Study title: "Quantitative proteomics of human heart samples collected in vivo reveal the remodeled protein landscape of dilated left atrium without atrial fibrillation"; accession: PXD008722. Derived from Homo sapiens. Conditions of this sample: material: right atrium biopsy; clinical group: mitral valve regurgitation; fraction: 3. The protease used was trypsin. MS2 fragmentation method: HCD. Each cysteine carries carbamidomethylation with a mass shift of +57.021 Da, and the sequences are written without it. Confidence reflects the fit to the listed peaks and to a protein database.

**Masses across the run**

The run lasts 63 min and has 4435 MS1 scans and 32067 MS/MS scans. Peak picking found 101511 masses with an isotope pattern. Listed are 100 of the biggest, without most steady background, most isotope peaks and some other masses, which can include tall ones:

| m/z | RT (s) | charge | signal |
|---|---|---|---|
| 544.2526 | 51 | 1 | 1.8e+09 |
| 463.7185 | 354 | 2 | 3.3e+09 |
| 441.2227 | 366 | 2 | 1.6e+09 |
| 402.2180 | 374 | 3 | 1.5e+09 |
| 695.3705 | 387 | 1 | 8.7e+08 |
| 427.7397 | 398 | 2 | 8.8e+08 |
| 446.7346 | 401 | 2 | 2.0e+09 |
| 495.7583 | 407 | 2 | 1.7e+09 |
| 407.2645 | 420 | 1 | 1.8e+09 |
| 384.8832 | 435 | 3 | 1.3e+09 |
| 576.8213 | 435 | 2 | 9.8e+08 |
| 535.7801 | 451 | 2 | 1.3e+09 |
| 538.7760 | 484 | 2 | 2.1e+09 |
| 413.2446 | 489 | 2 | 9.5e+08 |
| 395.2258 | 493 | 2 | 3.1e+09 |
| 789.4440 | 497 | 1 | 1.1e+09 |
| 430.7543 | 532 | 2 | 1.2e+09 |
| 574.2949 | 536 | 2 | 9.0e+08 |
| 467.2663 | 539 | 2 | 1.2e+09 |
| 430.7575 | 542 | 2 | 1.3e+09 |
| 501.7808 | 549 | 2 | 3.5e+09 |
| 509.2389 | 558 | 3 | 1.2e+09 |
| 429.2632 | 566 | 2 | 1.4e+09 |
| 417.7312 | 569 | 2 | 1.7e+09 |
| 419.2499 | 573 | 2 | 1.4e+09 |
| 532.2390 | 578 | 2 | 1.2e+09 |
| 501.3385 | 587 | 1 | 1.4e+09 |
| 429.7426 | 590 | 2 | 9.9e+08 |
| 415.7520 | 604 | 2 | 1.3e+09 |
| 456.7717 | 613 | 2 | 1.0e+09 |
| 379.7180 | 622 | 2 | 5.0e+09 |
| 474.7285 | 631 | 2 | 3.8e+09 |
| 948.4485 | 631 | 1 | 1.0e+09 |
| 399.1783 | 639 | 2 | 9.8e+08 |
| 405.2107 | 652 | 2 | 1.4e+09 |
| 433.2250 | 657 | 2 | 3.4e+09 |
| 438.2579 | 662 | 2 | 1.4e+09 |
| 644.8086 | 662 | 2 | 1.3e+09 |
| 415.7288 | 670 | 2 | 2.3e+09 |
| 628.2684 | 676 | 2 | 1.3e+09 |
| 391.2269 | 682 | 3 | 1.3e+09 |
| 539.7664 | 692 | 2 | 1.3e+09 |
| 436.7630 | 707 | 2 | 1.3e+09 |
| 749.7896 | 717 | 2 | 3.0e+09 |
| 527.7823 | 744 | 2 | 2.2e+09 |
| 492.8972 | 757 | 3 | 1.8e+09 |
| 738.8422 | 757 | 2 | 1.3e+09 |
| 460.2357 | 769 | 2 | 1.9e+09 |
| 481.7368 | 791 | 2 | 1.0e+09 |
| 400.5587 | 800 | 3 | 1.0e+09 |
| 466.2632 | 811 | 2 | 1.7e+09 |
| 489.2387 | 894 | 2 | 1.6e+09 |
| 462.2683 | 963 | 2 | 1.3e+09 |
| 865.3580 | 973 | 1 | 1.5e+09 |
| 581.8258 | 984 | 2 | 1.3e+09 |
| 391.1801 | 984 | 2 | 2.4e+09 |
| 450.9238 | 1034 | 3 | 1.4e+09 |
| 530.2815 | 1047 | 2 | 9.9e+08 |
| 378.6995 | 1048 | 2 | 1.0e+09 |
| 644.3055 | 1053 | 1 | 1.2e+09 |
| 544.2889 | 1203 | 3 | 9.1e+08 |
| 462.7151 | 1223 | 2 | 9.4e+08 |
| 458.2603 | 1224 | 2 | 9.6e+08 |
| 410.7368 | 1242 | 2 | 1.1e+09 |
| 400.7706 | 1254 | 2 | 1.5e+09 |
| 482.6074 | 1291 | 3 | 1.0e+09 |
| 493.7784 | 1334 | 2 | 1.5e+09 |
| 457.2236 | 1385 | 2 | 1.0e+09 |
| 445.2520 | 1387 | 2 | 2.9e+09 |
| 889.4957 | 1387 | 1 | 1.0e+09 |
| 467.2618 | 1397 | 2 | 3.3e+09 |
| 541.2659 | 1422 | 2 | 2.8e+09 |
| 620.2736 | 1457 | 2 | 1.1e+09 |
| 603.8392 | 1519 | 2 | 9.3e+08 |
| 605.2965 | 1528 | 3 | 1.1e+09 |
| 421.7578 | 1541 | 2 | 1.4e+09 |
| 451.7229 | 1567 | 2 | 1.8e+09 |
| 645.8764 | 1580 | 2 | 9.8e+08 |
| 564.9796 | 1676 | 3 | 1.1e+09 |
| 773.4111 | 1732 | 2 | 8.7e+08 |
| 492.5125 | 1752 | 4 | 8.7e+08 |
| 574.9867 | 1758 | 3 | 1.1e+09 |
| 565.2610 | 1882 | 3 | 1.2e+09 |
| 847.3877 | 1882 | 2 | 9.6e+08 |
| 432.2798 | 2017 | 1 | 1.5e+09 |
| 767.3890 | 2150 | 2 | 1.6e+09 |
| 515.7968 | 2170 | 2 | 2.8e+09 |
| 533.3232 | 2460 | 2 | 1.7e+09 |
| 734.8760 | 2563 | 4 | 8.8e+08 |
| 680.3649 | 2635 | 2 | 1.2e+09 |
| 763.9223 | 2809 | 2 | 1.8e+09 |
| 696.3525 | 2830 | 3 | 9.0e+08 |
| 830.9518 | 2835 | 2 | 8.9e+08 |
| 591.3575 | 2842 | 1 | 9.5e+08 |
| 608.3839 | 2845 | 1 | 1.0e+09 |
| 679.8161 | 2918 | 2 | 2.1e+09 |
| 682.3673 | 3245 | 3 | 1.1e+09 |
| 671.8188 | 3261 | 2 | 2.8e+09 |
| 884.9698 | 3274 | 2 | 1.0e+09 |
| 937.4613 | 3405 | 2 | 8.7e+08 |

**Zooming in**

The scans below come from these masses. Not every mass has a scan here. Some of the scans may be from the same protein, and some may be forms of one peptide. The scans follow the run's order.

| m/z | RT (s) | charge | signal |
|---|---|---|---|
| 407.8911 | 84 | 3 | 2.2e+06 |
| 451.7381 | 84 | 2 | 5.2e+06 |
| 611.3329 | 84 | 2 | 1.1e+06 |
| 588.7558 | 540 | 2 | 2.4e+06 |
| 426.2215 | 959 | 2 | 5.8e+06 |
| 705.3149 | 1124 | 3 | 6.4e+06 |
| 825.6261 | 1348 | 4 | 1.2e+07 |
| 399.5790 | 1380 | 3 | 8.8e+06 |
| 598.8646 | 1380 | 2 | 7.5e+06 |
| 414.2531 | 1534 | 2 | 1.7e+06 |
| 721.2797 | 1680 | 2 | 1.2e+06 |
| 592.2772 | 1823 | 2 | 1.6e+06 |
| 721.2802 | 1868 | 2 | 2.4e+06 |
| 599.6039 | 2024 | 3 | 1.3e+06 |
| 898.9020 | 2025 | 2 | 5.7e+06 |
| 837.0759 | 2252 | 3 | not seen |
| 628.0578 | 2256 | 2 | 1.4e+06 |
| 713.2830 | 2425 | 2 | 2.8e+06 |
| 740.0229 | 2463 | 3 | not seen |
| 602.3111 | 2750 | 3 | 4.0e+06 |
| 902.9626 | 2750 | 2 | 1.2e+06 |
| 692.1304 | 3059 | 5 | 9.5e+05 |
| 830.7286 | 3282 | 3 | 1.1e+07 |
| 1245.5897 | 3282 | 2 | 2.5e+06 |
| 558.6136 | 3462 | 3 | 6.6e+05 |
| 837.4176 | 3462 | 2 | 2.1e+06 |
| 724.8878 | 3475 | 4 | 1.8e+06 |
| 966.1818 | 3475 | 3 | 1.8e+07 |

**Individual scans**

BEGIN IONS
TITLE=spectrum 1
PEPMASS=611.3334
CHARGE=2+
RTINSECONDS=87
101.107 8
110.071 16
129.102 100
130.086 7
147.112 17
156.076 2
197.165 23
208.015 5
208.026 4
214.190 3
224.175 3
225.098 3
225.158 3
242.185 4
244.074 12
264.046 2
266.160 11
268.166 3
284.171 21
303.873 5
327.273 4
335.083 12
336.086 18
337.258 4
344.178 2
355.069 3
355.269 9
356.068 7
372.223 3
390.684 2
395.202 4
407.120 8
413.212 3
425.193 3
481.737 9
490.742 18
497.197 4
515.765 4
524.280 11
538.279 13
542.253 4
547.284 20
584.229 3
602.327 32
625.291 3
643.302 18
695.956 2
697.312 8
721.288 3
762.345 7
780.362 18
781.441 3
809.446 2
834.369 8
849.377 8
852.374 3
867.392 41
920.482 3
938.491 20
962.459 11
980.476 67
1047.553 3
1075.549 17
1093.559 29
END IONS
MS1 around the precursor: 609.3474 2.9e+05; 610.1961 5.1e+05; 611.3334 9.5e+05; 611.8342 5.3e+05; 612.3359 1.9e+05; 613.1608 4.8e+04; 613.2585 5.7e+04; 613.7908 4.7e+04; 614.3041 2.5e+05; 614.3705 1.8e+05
Fragment matches: y1+ +K 147.112 | y2+ +H 284.171 | y3+ +E 413.212 | y4+ +E 542.253 | y5+ +T 643.302 | y6+ +H 780.362 | y6++ 390.684 | y7+ +S 867.392 | y8+ +L 980.476 | y8++ 490.742 | y9+ +I 1093.559 | y9++ 547.284 | b2+ +KI 242.185 | b3+ +L 355.269 | b7+ 809.446 | b8+ +E 938.491 | b9+ +H 1075.549 | b9++ 538.279 | y1-H2O+ 129.102 | y1-NH3+ 130.086 | y2-H2O+ 266.160 | y3-H2O+ 395.202 | y5-H2O+ 625.291 | y6-H2O+ 762.345 | y7-H2O+ 849.377 | y7-H2O++ 425.193 | y8-H2O+ 962.459 | y8-H2O++ 481.737 | b2-H2O+ 224.175 | b2-NH3+ 225.158 | b3-H2O+ 337.258 | b8-H2O+ 920.482 | a1+ 101.107 | a2+ 214.190 | a3+ 327.273 | a9+ 1047.553 | p-H2O++ 602.327 | internal SH 225.098 | internal HTEE 497.197 | immonium H 110.071
Ranking:
  KILSHTEEHK | 0.99
Source protein: Very-long-chain (3R)-3-hydroxyacyl-CoA dehydratase 2 (HACD2, Q6Y1H2)

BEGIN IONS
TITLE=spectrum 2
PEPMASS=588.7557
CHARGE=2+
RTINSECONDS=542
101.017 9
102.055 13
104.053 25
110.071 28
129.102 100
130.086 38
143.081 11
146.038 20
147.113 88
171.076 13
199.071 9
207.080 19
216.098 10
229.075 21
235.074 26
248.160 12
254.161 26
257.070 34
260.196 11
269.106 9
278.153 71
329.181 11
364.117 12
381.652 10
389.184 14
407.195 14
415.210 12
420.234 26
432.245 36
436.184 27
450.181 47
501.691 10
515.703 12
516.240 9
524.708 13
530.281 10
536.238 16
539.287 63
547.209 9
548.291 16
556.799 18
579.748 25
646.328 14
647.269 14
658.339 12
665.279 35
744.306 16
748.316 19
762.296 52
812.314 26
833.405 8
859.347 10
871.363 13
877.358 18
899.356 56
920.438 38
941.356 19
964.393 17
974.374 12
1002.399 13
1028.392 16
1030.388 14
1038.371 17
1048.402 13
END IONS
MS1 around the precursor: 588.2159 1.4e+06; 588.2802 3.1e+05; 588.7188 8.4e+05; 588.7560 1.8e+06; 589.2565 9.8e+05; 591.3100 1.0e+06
Fragment matches: none
Ranking: none found

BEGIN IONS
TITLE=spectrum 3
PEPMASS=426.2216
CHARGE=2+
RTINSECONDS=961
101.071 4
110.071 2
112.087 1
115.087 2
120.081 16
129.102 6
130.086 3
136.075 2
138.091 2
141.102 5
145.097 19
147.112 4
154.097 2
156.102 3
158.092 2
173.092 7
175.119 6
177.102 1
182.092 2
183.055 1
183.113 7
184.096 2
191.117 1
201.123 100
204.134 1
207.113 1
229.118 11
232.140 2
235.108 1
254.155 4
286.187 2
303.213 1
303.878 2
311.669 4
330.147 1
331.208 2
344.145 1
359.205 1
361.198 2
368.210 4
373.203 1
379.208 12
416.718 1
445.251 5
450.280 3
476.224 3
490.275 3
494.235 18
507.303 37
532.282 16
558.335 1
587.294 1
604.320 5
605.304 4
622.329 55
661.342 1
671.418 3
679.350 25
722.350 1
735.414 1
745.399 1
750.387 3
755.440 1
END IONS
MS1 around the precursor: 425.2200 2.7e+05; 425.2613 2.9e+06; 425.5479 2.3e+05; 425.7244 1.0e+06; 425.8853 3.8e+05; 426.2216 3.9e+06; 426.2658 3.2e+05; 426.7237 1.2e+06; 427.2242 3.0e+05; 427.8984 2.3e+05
Fragment matches: y1+ +R 175.119 | y2+ +G 232.140 | y3+ +V 331.208 | y4+ +N 445.251 | y5+ +S 532.282 | y6+ +F 679.350 | y7+ +A 750.387 | b2+ +TA 173.092 | y1-NH3+ 158.092 | y6-H2O+ 661.342 | a2+ 145.097 | immonium R-NH3 112.087 | immonium F 120.081
Ranking:
  TAFSNVGR | 0.99
Source protein: Translation initiation factor IF-3, mitochondrial (MTIF3, Q9H2K0)

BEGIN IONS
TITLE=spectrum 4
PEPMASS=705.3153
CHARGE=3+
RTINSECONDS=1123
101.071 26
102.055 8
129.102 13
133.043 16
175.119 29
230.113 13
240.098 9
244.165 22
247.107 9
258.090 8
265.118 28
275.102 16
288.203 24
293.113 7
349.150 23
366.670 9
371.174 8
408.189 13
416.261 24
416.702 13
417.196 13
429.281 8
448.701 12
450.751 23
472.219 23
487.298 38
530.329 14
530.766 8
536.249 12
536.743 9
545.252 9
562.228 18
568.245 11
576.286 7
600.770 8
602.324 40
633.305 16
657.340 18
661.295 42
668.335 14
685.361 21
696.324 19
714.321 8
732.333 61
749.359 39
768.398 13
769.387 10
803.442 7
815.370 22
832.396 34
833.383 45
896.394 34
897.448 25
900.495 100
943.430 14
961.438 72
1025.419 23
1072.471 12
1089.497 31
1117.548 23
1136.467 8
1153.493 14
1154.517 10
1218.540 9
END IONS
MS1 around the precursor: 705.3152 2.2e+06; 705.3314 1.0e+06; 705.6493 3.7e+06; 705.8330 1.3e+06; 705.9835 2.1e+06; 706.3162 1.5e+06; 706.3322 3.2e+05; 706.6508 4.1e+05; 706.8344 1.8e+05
Fragment matches: y1+ +R 175.119 | y2+ +L 288.203 | y3+ +Q 416.261 | y4+ +A 487.298 | y5+ +D 602.324 | y7+ +MM(diox) 896.394 | y7++ 448.701 | y9+ +QE 1153.493 | b4+ 562.228 | b5+ +V 661.295 | b6+ +A 732.333 | b6++ 366.670 | b7+ +T 833.383 | b7++ 417.196 | b8+ +Q 961.438 | b9+ +Q 1089.497 | b9++ 545.252 | b10+ +E 1218.540 | y9-NH3+ 1136.467 | y9-H2O++ 568.245 | b6-CH4SO+ 668.335 | b6-H2O+ 714.321 | b7-CH4SO+ 769.387 | b7-H2O+ 815.370 | b7-H2O++ 408.189 | b8-H2O+ 943.430 | b8-H2O++ 472.219 | b9-NH3+ 1072.471 | b9-H2O++ 536.249 | b9-NH3++ 536.743 | b10-H2O++ 600.770 | a1+ 102.055 | a5+ 633.305 | internal TQ 230.113 | immonium Q 101.071
Ranking:
  EREM(ox)VATQQEMM(diox)DAQLR | 0.50
  EREM(ox)VATQQEM(diox)MDAQLR | 0.35
Source protein: NADH dehydrogenase [ubiquinone] 1 beta subcomplex subunit 7 (NDUFB7, P17568)

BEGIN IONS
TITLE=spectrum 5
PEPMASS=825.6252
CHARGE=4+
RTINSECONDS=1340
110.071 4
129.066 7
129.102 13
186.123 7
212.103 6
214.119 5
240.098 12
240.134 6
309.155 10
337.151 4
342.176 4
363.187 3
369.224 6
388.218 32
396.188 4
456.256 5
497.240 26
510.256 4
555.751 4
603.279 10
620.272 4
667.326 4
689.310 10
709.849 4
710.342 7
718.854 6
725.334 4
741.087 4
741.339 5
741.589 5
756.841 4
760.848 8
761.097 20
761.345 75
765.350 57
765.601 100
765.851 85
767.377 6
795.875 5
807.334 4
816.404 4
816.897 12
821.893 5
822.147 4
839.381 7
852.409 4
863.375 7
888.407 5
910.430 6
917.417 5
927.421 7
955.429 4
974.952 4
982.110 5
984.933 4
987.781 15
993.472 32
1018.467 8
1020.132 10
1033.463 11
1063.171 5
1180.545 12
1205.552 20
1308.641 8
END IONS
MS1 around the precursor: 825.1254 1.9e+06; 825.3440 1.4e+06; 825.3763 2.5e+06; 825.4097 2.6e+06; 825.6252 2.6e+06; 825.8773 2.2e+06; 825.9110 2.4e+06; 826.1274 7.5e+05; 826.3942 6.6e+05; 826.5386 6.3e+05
Fragment matches: none
Ranking: none found

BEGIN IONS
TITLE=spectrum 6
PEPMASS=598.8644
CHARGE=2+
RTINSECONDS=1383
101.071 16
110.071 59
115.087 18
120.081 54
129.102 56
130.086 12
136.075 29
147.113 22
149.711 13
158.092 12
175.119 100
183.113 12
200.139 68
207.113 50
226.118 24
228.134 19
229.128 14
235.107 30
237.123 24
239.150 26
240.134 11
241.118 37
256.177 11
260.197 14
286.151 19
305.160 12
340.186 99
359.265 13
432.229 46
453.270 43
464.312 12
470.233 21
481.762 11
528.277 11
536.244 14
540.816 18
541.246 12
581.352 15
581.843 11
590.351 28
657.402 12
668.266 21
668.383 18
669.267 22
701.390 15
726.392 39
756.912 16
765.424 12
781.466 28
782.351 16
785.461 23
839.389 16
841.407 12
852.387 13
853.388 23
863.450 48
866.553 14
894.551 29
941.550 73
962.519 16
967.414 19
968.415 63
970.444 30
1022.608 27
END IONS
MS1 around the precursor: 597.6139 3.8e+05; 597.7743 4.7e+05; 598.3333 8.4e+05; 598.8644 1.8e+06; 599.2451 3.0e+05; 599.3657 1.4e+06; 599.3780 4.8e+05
Fragment matches: y1+ +R 175.119 | y5+ 657.402 | y6+ +Q 785.461 | y8+ +GV 941.550 | b2+ +VR 256.177 | b6+ 668.383 | b7+ +L 781.466 | b8+ +I 894.551 | b9+ +Q 1022.608 | y1-NH3+ 158.092 | y2-NH3+ 286.151 | y9-NH3++ 540.816 | b2-NH3+ 239.150 | a8+ 866.553 | p-NH3++ 590.351 | immonium Q 101.071
Ranking:
  VRGVQQLIQR | 0.99
Source protein: Xaa-Pro aminopeptidase 3 (XPNPEP3, Q9NQH7)

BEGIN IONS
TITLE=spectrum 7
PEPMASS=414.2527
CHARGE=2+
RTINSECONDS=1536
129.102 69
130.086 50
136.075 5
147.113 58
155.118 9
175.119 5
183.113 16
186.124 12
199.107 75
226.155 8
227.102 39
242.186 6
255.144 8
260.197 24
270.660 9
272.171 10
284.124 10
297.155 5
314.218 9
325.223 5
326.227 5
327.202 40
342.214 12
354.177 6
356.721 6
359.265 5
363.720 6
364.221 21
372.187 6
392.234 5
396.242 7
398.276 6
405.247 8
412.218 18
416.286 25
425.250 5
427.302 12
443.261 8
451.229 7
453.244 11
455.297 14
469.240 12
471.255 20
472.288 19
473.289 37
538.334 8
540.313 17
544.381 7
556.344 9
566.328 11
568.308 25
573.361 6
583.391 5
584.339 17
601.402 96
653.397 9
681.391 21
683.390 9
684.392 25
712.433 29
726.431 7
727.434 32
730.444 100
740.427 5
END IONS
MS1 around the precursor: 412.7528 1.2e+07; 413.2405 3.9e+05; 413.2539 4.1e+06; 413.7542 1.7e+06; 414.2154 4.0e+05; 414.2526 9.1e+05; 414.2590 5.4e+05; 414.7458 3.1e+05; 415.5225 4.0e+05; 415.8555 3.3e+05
Fragment matches: y1+ +K 147.113 | y2+ +L 260.197 | y3+ +V 359.265 | y4+ +G 416.286 | y5+ +K 544.381 | y6+ +G 601.402 | y7+ +E 730.444 | b2+ +PE 227.102 | b3+ +G 284.124 | b4+ +K 412.218 | b5+ +G 469.240 | b6+ +V 568.308 | b7+ +L 681.391 | y1-H2O+ 129.102 | y1-NH3+ 130.086 | y2-H2O+ 242.186 | y4-H2O+ 398.276 | y7-H2O+ 712.433 | y7-H2O++ 356.721 | b5-H2O+ 451.229 | a2+ 199.107 | a6+ 540.313 | a7+ 653.397 | p-H2O++ 405.247 | internal GK 186.124 | internal GKGV 342.214 | internal EGKG 372.187
Ranking:
  PEGKGVLK | 0.99
Source protein: Myosin regulatory light chain 2, ventricular/cardiac muscle isoform (MYL2, P10916)

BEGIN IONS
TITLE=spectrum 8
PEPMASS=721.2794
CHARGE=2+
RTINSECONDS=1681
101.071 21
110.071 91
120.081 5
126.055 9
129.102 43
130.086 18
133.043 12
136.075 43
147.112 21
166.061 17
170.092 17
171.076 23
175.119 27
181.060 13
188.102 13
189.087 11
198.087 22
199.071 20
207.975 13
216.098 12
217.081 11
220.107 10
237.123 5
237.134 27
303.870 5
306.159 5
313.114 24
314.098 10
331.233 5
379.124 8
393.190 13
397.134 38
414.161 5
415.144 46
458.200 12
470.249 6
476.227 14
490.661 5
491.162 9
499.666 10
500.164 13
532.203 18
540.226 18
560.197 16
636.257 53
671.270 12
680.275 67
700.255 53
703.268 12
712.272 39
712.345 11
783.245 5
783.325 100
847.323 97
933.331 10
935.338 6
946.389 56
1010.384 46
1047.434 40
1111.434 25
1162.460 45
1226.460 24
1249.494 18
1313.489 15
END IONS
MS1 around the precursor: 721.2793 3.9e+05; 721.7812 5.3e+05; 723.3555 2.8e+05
Fragment matches: y1+ +R 175.119 | y2+ +M 306.159 | y3+ +S 393.190 | y4+ +M(ox) 540.226 | y5+ +C 700.255 | y6+ +F 847.323 | y7+ +Y 1010.384 | y8+ +T 1111.434 | y9+ +D 1226.460 | y10+ +S 1313.489 | b2+ +QS 216.098 | y4-CH4SO+ 476.227 | y5-CH4SO+ 636.257 | y6-CH4SO+ 783.325 | y7-CH4SO+ 946.389 | y8-CH4SO+ 1047.434 | y9-CH4SO+ 1162.460 | y10-CH4SO+ 1249.494 | b2-H2O+ 198.087 | b2-NH3+ 199.071 | b3-H2O+ 313.114 | b3-NH3+ 314.098 | b4-H2O+ 414.161 | b4-NH3+ 415.144 | a1+ 101.071 | a2+ 188.102 | p-H2O++ 712.272 | immonium F 120.081 | immonium C(cam) 133.043 | immonium Y 136.075
Ranking:
  QSDTYFCM(ox)SMR | 0.95
Source protein: Peptidyl-glycine alpha-amidating monooxygenase (PAM, P19021)

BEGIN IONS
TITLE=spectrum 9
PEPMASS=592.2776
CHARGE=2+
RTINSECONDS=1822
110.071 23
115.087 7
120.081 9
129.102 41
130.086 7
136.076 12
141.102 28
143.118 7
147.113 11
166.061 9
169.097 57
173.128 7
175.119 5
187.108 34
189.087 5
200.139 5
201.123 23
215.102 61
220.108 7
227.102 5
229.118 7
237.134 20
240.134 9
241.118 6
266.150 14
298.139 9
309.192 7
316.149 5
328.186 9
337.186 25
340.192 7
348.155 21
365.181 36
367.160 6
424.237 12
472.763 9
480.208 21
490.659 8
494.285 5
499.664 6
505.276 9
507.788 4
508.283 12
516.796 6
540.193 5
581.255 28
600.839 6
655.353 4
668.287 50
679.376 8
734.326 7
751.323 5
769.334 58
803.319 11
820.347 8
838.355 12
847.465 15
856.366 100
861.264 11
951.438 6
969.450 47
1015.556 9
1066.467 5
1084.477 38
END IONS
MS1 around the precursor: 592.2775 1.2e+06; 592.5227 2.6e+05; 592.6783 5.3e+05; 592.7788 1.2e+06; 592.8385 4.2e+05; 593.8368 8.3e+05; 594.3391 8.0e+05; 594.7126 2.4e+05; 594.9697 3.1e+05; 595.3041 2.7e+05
Fragment matches: y1+ +K 147.113 | y2+ +W(diox) 365.181 | y3+ +D 480.208 | y4+ +T 581.255 | y5+ +S 668.287 | y6+ +T 769.334 | y7+ +S 856.366 | y8+ +L 969.450 | y9+ +D 1084.477 | b2+ +VD 215.102 | b3+ +L 328.186 | y1-H2O+ 129.102 | y1-NH3+ 130.086 | y2-NH3+ 348.155 | y6-H2O+ 751.323 | y7-H2O+ 838.355 | y8-H2O+ 951.438 | y9-H2O+ 1066.467 | a2+ 187.108 | internal LS-CO 173.128 | internal ST 189.087 | internal LS 201.123 | internal DL 229.118 | internal DLS-H2O 298.139 | internal DLS 316.149
Ranking:
  VDLSTSTDW(diox)K | 0.90
Source protein: ADP-ribose glycohydrolase MACROD1 (MACROD1, Q9BQ69)

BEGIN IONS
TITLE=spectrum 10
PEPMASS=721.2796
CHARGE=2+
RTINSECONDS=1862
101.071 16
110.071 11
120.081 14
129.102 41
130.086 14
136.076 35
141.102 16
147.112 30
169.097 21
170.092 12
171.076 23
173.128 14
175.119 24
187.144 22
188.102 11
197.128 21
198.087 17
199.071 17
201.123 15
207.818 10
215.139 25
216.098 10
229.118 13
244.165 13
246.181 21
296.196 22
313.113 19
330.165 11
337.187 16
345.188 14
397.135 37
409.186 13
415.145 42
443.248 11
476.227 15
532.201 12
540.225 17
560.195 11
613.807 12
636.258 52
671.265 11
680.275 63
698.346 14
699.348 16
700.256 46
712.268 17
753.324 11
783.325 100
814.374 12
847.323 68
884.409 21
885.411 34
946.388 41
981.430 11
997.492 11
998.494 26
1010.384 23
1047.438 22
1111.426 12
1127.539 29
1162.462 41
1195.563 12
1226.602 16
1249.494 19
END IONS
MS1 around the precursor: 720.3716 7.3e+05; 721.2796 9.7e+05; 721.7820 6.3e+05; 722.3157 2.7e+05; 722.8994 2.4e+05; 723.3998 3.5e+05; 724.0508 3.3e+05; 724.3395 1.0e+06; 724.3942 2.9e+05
The same precursor as scan 8, but 3 min later. A modification may sit on another residue here, which would move the fragments between the two sites. Recurring here: scan 8's b2+, y1+, y4+, y5+, y6+, y7+ and y8+.
Fragment matches: y1+ +R 175.119 | y3+ +SM(ox) 409.186 | y4+ +M 540.225 | y5+ +C 700.256 | y6+ +F 847.323 | y7+ +Y 1010.384 | y8+ +T 1111.426 | b2+ +QS 216.098 | y3-CH4SO+ 345.188 | y4-CH4SO+ 476.227 | y5-CH4SO+ 636.258 | y6-CH4SO+ 783.325 | y7-CH4SO+ 946.388 | y8-CH4SO+ 1047.438 | y9-CH4SO+ 1162.462 | y10-CH4SO+ 1249.494 | b2-H2O+ 198.087 | b2-NH3+ 199.071 | b3-H2O+ 313.113 | b4-NH3+ 415.145 | a1+ 101.071 | a2+ 188.102 | p-H2O++ 712.268 | immonium F 120.081 | immonium Y 136.076
Ranking:
  QSDTYFCMSM(ox)R | 0.95
Source protein: Peptidyl-glycine alpha-amidating monooxygenase (PAM, P19021)

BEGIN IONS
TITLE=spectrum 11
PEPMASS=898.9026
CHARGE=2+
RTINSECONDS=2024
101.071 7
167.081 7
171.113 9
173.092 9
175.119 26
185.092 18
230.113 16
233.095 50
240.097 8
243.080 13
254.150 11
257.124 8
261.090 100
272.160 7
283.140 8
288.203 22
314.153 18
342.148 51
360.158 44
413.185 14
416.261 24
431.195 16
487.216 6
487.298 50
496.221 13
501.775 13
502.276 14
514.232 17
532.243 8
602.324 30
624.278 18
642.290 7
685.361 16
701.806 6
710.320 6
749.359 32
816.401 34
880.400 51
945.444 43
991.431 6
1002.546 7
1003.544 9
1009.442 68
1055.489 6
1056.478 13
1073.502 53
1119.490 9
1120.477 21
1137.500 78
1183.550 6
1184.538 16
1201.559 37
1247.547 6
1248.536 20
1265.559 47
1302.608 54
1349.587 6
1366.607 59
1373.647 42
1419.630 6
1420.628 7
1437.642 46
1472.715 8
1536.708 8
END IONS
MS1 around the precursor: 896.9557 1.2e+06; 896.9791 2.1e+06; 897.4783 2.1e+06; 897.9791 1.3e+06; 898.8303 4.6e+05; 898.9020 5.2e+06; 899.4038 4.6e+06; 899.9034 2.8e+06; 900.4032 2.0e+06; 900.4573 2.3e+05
Fragment matches: y1+ +R 175.119 | y2+ +L 288.203 | y3+ +Q 416.261 | y4+ +A 487.298 | y5+ +D 602.324 | y6+ +M(ox) 749.359 | y7+ +M 880.400 | y8+ +E 1009.442 | y9+ +Q 1137.500 | y10+ +Q 1265.559 | y11+ +T 1366.607 | y12+ +A 1437.642 | y13+ +V 1536.708 | b2+ +EM 261.090 | b3+ +V 360.158 | b4+ +A 431.195 | b5+ +T 532.243 | y6-CH4SO+ 685.361 | y7-CH4SO+ 816.401 | y8-CH4SO+ 945.444 | y8-H2O+ 991.431 | y8-H2O++ 496.221 | y9-CH4SO+ 1073.502 | y9-H2O+ 1119.490 | y9-NH3+ 1120.477 | y10-CH4SO+ 1201.559 | y10-H2O+ 1247.547 | y10-NH3+ 1248.536 | y10-H2O++ 624.278 | y11-CH4SO+ 1302.608 | y11-NH3+ 1349.587 | y12-CH4SO+ 1373.647 | y12-H2O+ 1419.630 | y12-NH3+ 1420.628 | y12-H2O++ 710.320 | y13-CH4SO+ 1472.715 | b2-H2O+ 243.080 | b3-H2O+ 342.148 | b4-H2O+ 413.185 | b5-H2O+ 514.232 | b6-H2O+ 642.290 | a2+ 233.095 | internal VA 171.113 | internal AT 173.092 | internal TQ 230.113 | internal VAT-H2O 254.150 | internal QQ 257.124 | internal VAT 272.160 | internal TQQE 487.216 | immonium Q 101.071
Ranking:
  EMVATQQEMM(ox)DAQLR | 0.98
Source protein: NADH dehydrogenase [ubiquinone] 1 beta subcomplex subunit 7 (NDUFB7, P17568)

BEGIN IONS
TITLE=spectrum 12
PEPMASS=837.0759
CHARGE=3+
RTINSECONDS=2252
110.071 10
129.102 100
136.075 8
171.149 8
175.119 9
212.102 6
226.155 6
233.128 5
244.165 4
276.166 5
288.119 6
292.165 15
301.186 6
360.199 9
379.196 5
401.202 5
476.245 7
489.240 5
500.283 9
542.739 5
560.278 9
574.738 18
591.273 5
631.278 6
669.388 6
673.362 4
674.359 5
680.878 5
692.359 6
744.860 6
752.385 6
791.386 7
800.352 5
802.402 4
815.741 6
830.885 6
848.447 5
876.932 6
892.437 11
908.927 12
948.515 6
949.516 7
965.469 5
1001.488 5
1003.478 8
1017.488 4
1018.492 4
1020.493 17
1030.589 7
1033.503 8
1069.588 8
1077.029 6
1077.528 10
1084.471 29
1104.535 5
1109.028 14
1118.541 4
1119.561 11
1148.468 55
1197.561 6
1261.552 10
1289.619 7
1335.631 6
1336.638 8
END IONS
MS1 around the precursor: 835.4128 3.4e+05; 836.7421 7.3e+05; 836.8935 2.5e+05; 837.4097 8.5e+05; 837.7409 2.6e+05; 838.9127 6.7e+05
Fragment matches: y2+ +PK 244.165 | y3+ +G 301.186 | y5+ +AQ 500.283 | y10+ 1148.468 | y10++ 574.738 | y11+ +L 1261.552 | y11++ 631.278 | y13++ +VK 744.860 | y15++ +GD 830.885 | y17++ +GV 908.927 | y18++ +L 965.469 | y21++ +SEA 1109.028 | b2+ +YK 292.165 | b3+ +S 379.196 | b6+ +EAL 692.359 | b8+ +GV 848.447 | b10+ +GD 1020.493 | b11+ +V 1119.561 | b13++ +KL 680.878 | y1-H2O+ 129.102 | y2-H2O+ 226.155 | y10-CH4SO+ 1084.471 | y10-CH4SO++ 542.739 | y11-CH4SO+ 1197.561 | y17-CH4SO++ 876.932 | y21-CH4SO++ 1077.029 | b10-NH3+ 1003.478 | internal SEA 288.119 | internal SEAL 401.202 | immonium Y 136.075 | y21-CH4SO++ 13C 1077.528
Ranking:
  YKSEALGVGDVKLPCEM(ox)DAQGPK via the M+1 peak | 0.95
Source protein: Testin (TES, Q9UGI8)

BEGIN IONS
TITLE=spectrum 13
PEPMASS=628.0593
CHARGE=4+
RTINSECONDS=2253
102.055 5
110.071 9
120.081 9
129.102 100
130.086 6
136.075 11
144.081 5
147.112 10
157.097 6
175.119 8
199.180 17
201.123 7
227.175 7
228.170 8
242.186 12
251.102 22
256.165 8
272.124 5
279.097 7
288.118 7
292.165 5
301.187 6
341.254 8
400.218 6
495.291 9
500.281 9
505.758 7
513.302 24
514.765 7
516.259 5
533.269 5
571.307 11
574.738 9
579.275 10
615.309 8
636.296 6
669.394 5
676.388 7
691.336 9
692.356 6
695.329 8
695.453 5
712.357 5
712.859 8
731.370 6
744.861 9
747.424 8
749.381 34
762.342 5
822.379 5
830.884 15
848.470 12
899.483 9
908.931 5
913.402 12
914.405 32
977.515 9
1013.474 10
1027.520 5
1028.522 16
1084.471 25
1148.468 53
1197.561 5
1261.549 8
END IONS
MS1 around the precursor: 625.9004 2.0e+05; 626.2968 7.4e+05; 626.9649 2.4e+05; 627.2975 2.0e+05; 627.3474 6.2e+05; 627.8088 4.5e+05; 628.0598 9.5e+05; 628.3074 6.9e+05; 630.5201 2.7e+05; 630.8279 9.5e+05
Fragment matches: y1+ +K 147.112 | y3+ +GP 301.187 | y5+ +AQ 500.281 | y6+ +D 615.309 | y7+ +M(ox) 762.342 | y10+ +PCE 1148.468 | y10++ 574.738 | y11+ +L 1261.549 | y12++ +K 695.329 | y13++ +V 744.861 | y15++ +GD 830.884 | y17++ +GV 908.931 | b2+ +YK 292.165 | b5+ +SEA 579.275 | b6+ +L 692.356 | b7+ +G 749.381 | y1-H2O+ 129.102 | y1-NH3+ 130.086 | y10-CH4SO+ 1084.471 | y11-CH4SO+ 1197.561 | y13-CH4SO++ 712.859 | y15-NH3++ 822.379 | b7-H2O+ 731.370 | internal VGD 272.124 | internal SEA 288.118 | internal VKL 341.254 | internal GDVK 400.218 | immonium E 102.055 | immonium Y 136.075
Ranking:
  YKSEALGVGDVKLPCEM(ox)DAQGPK via the M+1 peak | 0.99
Source protein: Testin (TES, Q9UGI8)

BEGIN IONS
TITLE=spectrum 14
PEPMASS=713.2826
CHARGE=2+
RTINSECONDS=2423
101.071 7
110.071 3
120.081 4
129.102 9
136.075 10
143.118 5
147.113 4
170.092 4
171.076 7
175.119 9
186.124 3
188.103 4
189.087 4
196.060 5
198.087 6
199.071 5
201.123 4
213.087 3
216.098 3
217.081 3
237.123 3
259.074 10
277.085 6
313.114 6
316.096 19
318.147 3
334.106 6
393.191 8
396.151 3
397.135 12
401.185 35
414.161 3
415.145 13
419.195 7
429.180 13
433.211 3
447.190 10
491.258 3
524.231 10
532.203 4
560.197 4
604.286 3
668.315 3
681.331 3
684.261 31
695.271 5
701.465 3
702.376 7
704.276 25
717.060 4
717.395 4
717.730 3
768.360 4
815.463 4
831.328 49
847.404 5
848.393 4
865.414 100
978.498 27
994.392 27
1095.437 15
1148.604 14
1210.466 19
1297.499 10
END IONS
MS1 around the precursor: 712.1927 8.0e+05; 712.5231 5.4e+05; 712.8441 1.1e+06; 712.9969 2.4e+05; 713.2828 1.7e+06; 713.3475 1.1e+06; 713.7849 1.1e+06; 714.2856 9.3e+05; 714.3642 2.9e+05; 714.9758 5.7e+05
Compared with scan 8, this peptide measures about 15.99 Da lighter. Recurring here: that scan's b2+, y1+ and y3+. Shifted by that mass: scan 8's y4+ to 524.231, y5+ to 684.261, y6+ to 831.328, y7+ to 994.392, y8+ to 1095.437.
Fragment matches: y1+ +R 175.119 | y3+ +SM 393.191 | y4+ +M 524.231 | y5+ +C 684.261 | y6+ +F 831.328 | y7+ +Y 994.392 | y8+ +T 1095.437 | y9+ +D 1210.466 | y10+ +S 1297.499 | b2+ +QS 216.098 | b2-H2O+ 198.087 | b2-NH3+ 199.071 | b3-H2O+ 313.114 | b4-H2O+ 414.161 | b4-NH3+ 415.145 | a1+ 101.071 | a2+ 188.103 | p-H2O++ 704.276 | internal DT-CO 189.087 | internal DT 217.081 | immonium F 120.081 | immonium Y 136.075
Ranking:
  QSDTYFCMSMR | 0.99
Source protein: Peptidyl-glycine alpha-amidating monooxygenase (PAM, P19021)

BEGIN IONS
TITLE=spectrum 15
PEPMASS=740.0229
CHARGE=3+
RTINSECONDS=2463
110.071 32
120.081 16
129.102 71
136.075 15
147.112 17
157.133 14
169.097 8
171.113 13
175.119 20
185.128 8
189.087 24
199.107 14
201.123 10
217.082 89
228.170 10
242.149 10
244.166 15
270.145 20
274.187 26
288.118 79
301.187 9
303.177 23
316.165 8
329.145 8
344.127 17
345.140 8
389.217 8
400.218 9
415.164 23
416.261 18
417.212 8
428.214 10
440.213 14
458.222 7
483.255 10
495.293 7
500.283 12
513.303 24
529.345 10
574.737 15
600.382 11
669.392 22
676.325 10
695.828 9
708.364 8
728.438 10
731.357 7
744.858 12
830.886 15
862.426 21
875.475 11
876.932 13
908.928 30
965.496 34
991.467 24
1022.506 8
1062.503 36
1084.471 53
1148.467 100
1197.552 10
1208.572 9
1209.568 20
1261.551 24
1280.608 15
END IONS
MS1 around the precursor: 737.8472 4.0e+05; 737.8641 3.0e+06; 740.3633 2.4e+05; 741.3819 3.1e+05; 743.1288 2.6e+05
Fragment matches: y1+ +K 147.112 | y2+ +P 244.166 | y3+ +G 301.187 | y5+ +AQ 500.283 | y10+ 1148.467 | y10++ 574.737 | y11+ +L 1261.551 | y13++ +VK 744.858 | y15++ +GD 830.886 | y17++ +GV 908.928 | b2+ +SE 217.082 | b3+ +A 288.118 | b5+ +LG 458.222 | y1-H2O+ 129.102 | y5-NH3+ 483.255 | y10-CH4SO+ 1084.471 | y11-CH4SO+ 1197.552 | y17-CH4SO++ 876.932 | b5-H2O+ 440.213 | a2+ 189.087 | internal ALG 242.149 | internal GVGD 329.145 | internal GDVK 400.218
Ranking:
  SEALGVGDVKLPCEM(ox)DAQGPK via the M+1 peak | 0.95
Source protein: Testin (TES, Q9UGI8)

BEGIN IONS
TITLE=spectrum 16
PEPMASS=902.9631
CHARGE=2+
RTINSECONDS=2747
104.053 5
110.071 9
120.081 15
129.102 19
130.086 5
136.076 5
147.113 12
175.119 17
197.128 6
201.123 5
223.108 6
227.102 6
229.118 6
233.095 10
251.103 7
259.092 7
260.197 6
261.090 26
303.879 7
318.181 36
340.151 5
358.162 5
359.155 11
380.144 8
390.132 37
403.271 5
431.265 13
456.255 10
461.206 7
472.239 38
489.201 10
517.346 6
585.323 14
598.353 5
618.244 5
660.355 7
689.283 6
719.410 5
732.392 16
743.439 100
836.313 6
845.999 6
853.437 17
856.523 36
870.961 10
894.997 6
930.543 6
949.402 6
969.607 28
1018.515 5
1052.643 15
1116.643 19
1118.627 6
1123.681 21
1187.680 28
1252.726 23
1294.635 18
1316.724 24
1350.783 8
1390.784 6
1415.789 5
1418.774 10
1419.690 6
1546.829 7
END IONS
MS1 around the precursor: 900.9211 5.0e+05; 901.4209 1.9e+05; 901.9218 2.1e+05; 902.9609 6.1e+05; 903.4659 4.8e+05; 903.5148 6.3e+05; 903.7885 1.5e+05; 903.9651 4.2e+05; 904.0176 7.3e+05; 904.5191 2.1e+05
Fragment matches: y1+ +R 175.119 | y4+ +TLK 517.346 | y6+ +PE 743.439 | y7+ +L 856.523 | y8+ +L 969.607 | y9+ +M(ox) 1116.643 | y10+ +A 1187.680 | y11+ +E 1316.724 | y12+ +V 1415.789 | b2+ +ME 261.090 | b3+ +E 390.132 | b4+ +V 489.201 | b5+ +E 618.244 | b6+ +A 689.283 | b7+ +M(ox) 836.313 | b8+ +L 949.402 | y9-CH4SO+ 1052.643 | y10-CH4SO+ 1123.681 | y11-CH4SO+ 1252.726 | a2+ 233.095 | a4+ 461.206 | p-CH4SO++ 870.961 | internal EV-CO 201.123 | internal PE 227.102 | internal EV 229.118 | internal EE 259.092 | internal EEV-H2O 340.151 | internal EEV 358.162 | immonium M 104.053
Ranking:
  MEEVEAM(ox)LLPETLKR | 0.99
Source protein: Alpha-1-antichymotrypsin (SERPINA3, P01011)

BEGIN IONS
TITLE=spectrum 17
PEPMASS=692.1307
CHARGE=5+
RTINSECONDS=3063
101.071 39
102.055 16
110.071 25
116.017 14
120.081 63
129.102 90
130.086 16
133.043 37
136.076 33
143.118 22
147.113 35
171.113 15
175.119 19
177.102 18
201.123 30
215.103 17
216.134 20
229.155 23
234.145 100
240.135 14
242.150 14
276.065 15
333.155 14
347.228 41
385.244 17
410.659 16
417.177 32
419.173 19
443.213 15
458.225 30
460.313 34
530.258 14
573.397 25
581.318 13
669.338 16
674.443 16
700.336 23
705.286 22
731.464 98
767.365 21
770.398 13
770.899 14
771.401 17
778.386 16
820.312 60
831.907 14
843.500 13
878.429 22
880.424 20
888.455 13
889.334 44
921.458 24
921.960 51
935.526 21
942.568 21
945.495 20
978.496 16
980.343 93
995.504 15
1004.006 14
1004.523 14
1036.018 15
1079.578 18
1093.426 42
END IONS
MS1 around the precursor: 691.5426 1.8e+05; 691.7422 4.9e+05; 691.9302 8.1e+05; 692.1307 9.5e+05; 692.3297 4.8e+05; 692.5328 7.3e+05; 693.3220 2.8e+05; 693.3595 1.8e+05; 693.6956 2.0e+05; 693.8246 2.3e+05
Fragment matches: y1+ +K 147.113 | y2+ +S 234.145 | y3+ +I 347.228 | y4+ +L 460.313 | y5+ +L 573.397 | y6+ +T 674.443 | y7+ +G 731.464 | y9+ +GM(ox) 935.526 | y11+ +GS 1079.578 | b4+ 458.225 | b6+ +SC 705.286 | b7+ +D 820.312 | b7++ 410.659 | b8+ +C 980.343 | b9+ +L 1093.426 | y1-H2O+ 129.102 | y1-NH3+ 130.086 | y2-H2O+ 216.134 | b2-H2O+ 240.135 | internal LG-CO 143.118 | internal LG 171.113 | internal SL 201.123 | internal LQ 242.150 | internal CD 276.065 | internal QGF 333.155 | internal GTLL 385.244 | immonium Q 101.071 | immonium E 102.055 | immonium H 110.071 | immonium F 120.081 | immonium C(cam) 133.043
Ranking:
  KEAESCDCLQGFQLTHSLGGGTGSGM(ox)GTLLISK via the M+1 peak | 0.70
  KEAESCDCLQGFQLTHSLGGGTGSGM(ox)GTLLLSK via the M+1 peak | 0.20
Source protein: Tubulin beta chain (TUBB, P07437) (or a close relative)

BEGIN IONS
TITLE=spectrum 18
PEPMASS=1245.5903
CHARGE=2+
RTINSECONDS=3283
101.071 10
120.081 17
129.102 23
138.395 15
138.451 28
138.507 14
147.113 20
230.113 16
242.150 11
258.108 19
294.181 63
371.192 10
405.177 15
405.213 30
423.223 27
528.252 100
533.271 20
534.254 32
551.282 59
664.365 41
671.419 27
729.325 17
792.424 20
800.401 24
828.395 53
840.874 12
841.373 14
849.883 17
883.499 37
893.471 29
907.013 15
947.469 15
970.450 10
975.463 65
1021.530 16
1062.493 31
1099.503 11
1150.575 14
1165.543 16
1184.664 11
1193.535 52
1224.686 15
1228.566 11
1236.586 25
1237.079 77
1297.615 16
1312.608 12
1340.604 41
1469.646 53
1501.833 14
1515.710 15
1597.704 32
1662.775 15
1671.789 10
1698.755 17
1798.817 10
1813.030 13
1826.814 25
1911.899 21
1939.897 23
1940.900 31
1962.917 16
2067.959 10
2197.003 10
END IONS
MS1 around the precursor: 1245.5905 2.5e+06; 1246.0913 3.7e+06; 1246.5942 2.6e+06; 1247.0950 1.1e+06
Fragment matches: y1+ +K 147.113 | y2+ +F 294.181 | y3+ +E 423.223 | y4+ +Q 551.282 | y5+ +I 664.365 | y6+ +Q 792.424 | y7+ +T 893.471 | y8+ +Q 1021.530 | y9+ +E 1150.575 | y12+ +SMF 1515.710 | y13+ +F 1662.775 | y16+ +SNV 1962.917 | b6+ 528.252 | b8+ +SN 729.325 | b9+ +V 828.395 | b10+ +F 975.463 | b11+ +S 1062.493 | b12+ +M 1193.535 | b13+ +F 1340.604 | b14+ +E 1469.646 | b15+ +Q 1597.704 | b16+ +T 1698.755 | b16++ 849.883 | b17+ +Q 1826.814 | b18+ +I 1939.897 | b18++ 970.450 | b19+ +Q 2067.959 | b20+ +E 2197.003 | y1-H2O+ 129.102 | y3-H2O+ 405.213 | y4-H2O+ 533.271 | y4-NH3+ 534.254 | b16-H2O++ 840.874 | b16-NH3++ 841.373 | a9+ 800.401 | a10+ 947.469 | a12+ 1165.543 | a13+ 1312.608 | a17+ 1798.817 | a18+ 1911.899 | p-H2O++ 1236.586 | p-NH3++ 1237.079 | internal QT 230.113 | internal QI 242.150 | internal EQ 258.108 | internal IQE 371.192 | internal FEQ 405.177 | immonium Q 101.071 | immonium F 120.081 | b18+ 13C 1940.900
Ranking:
  RAGGAN(deam)SNVFSMFEQTQIQEFK | 0.95
Source protein: Myosin regulatory light chain 2, ventricular/cardiac muscle isoform (MYL2, P10916)

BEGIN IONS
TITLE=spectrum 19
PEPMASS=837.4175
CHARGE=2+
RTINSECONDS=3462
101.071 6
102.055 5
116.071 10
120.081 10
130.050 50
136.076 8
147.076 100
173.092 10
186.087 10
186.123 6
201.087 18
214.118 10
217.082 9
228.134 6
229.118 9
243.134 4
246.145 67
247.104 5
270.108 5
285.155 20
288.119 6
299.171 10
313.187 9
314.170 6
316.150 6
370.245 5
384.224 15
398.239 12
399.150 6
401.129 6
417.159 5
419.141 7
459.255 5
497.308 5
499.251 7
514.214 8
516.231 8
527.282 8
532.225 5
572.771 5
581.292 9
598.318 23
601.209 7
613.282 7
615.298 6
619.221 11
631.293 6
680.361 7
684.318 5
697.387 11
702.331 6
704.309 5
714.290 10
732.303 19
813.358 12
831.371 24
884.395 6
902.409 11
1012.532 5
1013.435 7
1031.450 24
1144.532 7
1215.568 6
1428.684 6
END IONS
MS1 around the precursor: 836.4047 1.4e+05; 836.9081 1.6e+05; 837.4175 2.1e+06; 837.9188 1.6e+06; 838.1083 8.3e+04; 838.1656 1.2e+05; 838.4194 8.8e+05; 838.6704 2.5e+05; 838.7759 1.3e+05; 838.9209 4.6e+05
Fragment matches: y1+ +Q 147.076 | y2+ +V 246.145 | y4+ +NV 459.255 | b2+ +AE 201.087 | b3+ +S 288.119 | b4+ +E 417.159 | b6+ +SD 619.221 | b7+ +L 732.303 | b8+ +V 831.371 | b9+ +A 902.409 | b10+ +E 1031.450 | b11+ +I 1144.532 | b12+ +A 1215.568 | b14+ +NV 1428.684 | y1-NH3+ 130.050 | y2-H2O+ 228.134 | y2-NH3+ 229.118 | b3-H2O+ 270.108 | b4-H2O+ 399.150 | b6-H2O+ 601.209 | b7-H2O+ 714.290 | b8-H2O+ 813.358 | b9-H2O+ 884.395 | b10-H2O+ 1013.435 | a2+ 173.092 | a7+ 704.309 | internal AN 186.087 | internal NV-CO 186.123 | internal NV 214.118 | internal ES 217.082 | internal EI 243.134 | internal ANV 285.155 | internal IAN 299.171 | internal NVV 313.187 | internal AEI 314.170 | internal SDL 316.150 | internal ANVV 384.224 | internal IANV 398.239 | internal SESD 419.141 | immonium Q 101.071 | immonium E 102.055
Ranking:
  AESESDLVAEIANVVQ | 0.99
Source protein: Peptidyl-glycine alpha-amidating monooxygenase (PAM, P19021)

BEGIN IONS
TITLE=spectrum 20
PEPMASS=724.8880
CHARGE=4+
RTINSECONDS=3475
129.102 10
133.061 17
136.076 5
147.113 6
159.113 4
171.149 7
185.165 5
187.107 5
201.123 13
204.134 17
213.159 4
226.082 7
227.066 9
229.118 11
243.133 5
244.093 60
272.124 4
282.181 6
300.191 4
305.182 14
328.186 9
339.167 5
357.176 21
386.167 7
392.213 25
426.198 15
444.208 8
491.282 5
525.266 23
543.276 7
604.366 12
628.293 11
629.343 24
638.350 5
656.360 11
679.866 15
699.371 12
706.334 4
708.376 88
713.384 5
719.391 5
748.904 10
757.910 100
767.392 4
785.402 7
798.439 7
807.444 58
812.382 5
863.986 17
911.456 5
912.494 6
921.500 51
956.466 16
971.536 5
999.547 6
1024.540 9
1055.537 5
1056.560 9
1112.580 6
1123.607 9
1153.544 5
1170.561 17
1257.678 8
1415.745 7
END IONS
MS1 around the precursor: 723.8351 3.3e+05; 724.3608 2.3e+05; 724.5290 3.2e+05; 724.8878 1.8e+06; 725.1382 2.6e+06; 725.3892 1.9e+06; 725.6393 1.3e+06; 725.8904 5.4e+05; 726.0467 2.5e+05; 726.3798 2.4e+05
Fragment matches: y1+ +K 147.113 | y2+ +G 204.134 | y3+ +T 305.182 | y4+ +S 392.213 | y5+ +V 491.282 | y6+ +L 604.366 | y7+ +D 719.391 | y12+ 1257.678 | y12++ 629.343 | y13++ +T 679.866 | y14+ +G 1415.745 | y14++ 708.376 | y15++ +V 757.910 | y16++ +V 807.444 | y17++ +I 863.986 | y18++ +D 921.500 | y20++ +GV 999.547 | y21++ +N 1056.560 | b2+ +DQ 244.093 | b3+ +L 357.176 | b4+ +S 444.208 | b5+ +V 543.276 | b6+ +L 656.360 | b7+ +E 785.402 | b9+ +NG 956.466 | b10+ +V 1055.537 | b11+ +D 1170.561 | y1-H2O+ 129.102 | y2-NH3+ 187.107 | y14-H2O++ 699.371 | y15-H2O++ 748.904 | y16-H2O++ 798.439 | y18-H2O++ 912.494 | y22-NH3++ 1112.580 | b2-H2O+ 226.082 | b2-NH3+ 227.066 | b3-H2O+ 339.167 | b4-H2O+ 426.198 | b5-H2O+ 525.266 | b6-H2O+ 638.350 | b7-H2O+ 767.392 | b11-NH3+ 1153.544 | internal VL-CO 185.165 | internal LS 201.123 | internal VL 213.159 | internal DI 229.118 | internal LE 243.133 | internal GVD 272.124 | internal LSV-H2O 282.181 | internal LSV 300.191 | internal VDI 328.186 | internal NGVD 386.167
Ranking:
  DQLSVLENGVDIVVGTPGRLDDLVSTGK | 0.99
Source protein: ATP-dependent RNA helicase DDX1 (DDX1, Q92499)

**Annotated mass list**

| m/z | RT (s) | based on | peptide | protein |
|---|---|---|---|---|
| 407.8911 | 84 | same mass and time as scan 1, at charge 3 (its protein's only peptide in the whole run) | KILSHTEEHK | HACD2 (rests on one peptide) |
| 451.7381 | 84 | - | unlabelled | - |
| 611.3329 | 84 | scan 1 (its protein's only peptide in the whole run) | KILSHTEEHK | HACD2 (rests on one peptide) |
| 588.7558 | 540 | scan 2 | unlabelled | - |
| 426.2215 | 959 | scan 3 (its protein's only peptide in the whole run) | TAFSNVGR | MTIF3 (rests on one peptide) |
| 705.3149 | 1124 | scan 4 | EREM(ox)VATQQEMM(diox)DAQLR (site uncertain) | NDUFB7 |
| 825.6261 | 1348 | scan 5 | unlabelled | - |
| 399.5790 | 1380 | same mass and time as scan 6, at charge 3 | VRGVQQLIQR | XPNPEP3 |
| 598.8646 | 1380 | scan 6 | VRGVQQLIQR | XPNPEP3 |
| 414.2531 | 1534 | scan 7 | PEGKGVLK | MYL2 |
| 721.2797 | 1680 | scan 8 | QSDTYFCM(ox)SMR | PAM |
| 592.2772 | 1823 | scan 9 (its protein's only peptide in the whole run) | VDLSTSTDW(diox)K | MACROD1 (rests on one peptide) |
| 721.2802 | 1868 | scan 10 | QSDTYFCMSM(ox)R | PAM |
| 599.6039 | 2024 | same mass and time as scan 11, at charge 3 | EMVATQQEMM(ox)DAQLR | NDUFB7 |
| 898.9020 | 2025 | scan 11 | EMVATQQEMM(ox)DAQLR | NDUFB7 |
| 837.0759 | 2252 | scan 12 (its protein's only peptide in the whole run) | YKSEALGVGDVKLPCEM(ox)DAQGPK via the M+1 peak | TES (rests on one peptide) |
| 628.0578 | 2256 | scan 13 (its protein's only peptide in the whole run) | YKSEALGVGDVKLPCEM(ox)DAQGPK via the M+1 peak | TES (rests on one peptide) |
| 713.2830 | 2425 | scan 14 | QSDTYFCMSMR | PAM |
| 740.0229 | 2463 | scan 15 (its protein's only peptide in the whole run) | SEALGVGDVKLPCEM(ox)DAQGPK via the M+1 peak | TES (rests on one peptide) |
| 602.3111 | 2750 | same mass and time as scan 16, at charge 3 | MEEVEAM(ox)LLPETLKR | SERPINA3 |
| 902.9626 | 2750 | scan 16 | MEEVEAM(ox)LLPETLKR | SERPINA3 |
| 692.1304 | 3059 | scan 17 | KEAESCDCLQGFQLTHSLGGGTGSGM(ox)GTLLISK via the M+1 peak (I or L uncertain) | TUBB (or a close relative) |
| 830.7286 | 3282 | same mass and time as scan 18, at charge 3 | RAGGAN(deam)SNVFSMFEQTQIQEFK | MYL2 |
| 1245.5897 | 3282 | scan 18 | RAGGAN(deam)SNVFSMFEQTQIQEFK | MYL2 |
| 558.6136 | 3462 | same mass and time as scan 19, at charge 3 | AESESDLVAEIANVVQ | PAM |
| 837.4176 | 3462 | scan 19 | AESESDLVAEIANVVQ | PAM |
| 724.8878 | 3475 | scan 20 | DQLSVLENGVDIVVGTPGRLDDLVSTGK | DDX1 |
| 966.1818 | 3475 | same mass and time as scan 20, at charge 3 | DQLSVLENGVDIVVGTPGRLDDLVSTGK | DDX1 |

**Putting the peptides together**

- Scans 4 and 11: 2 peptides of NADH dehydrogenase [ubiquinone] 1 beta subcomplex subunit 7 (NDUFB7, P17568). These scans cover residues 36-52 of its 137 residues.
- Scans 7 and 18: 2 peptides of Myosin regulatory light chain 2, ventricular/cardiac muscle isoform (MYL2, P10916). These scans cover residues 9-30 and 108-115 of its 166 residues.
- Scans 8, 10, 14 and 19: 2 peptides of Peptidyl-glycine alpha-amidating monooxygenase (PAM, P19021). These scans cover residues 70-80 and 416-431 of its 973 residues.
- Scans 12, 13 and 15: 2 peptides of Testin (TES, Q9UGI8). These scans cover residues 182-204 of its 421 residues.